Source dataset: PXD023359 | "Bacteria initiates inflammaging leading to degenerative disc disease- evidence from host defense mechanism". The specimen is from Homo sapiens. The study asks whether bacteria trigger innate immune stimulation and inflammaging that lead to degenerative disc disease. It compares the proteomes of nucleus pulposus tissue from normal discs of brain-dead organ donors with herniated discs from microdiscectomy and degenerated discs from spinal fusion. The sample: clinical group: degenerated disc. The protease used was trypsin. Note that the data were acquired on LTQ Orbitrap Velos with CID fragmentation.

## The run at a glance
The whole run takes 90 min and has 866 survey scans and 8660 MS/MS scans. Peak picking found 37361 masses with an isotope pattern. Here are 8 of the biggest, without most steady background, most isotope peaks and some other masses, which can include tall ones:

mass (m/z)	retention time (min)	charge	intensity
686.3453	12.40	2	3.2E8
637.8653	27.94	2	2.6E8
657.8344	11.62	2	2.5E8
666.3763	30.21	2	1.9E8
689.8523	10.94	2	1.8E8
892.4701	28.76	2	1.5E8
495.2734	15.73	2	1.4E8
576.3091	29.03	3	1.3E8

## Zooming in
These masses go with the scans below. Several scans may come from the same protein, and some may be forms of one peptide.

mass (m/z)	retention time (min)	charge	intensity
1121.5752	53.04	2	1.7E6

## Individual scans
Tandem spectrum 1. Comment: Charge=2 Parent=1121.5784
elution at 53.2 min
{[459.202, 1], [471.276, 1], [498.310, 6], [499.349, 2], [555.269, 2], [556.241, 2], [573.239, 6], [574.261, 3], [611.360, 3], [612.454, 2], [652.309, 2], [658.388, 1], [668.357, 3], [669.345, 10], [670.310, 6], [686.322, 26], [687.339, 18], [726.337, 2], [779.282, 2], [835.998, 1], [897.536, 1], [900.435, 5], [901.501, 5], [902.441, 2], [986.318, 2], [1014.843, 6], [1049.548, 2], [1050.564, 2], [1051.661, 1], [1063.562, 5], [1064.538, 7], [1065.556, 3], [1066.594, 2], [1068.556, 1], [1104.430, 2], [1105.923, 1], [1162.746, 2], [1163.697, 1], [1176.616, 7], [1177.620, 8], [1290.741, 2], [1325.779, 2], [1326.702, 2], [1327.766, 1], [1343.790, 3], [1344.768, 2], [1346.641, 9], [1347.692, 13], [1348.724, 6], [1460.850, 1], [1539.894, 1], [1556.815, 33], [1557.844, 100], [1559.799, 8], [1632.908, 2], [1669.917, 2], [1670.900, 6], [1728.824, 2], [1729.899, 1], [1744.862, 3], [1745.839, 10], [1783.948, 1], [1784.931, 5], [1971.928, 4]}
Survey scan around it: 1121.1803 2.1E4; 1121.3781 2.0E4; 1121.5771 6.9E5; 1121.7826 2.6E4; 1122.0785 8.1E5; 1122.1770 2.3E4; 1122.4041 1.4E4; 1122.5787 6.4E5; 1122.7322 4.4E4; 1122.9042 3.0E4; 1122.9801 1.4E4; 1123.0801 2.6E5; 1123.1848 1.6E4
Peak assignments:
611.360  y5
900.435  y7 +C[Propionamide]D
1176.616  y9 +LY
1346.641  y11 +GL
1556.815  y13 +PI
1669.917  y14 +I
1783.948  y15 +N
1049.548  y18++ +AGW
459.202  b4
573.239  b5 +N
686.322  b6 +I
1066.594  b10
1744.862  b15
1177.620  y9 isotope
Best match: [Carbamidomethyl]-SAGWNIPIGLLYC[Propionamide]DLPEPR
P(correct): 40%
Protein: Serotransferrin (TF, P02787), if the peptide is right

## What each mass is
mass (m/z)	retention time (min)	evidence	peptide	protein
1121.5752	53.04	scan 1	[Carbamidomethyl]-SAGWNIPIGLLYC[Propionamide]DLPEPR (only a guess)	TF, if the peptide is right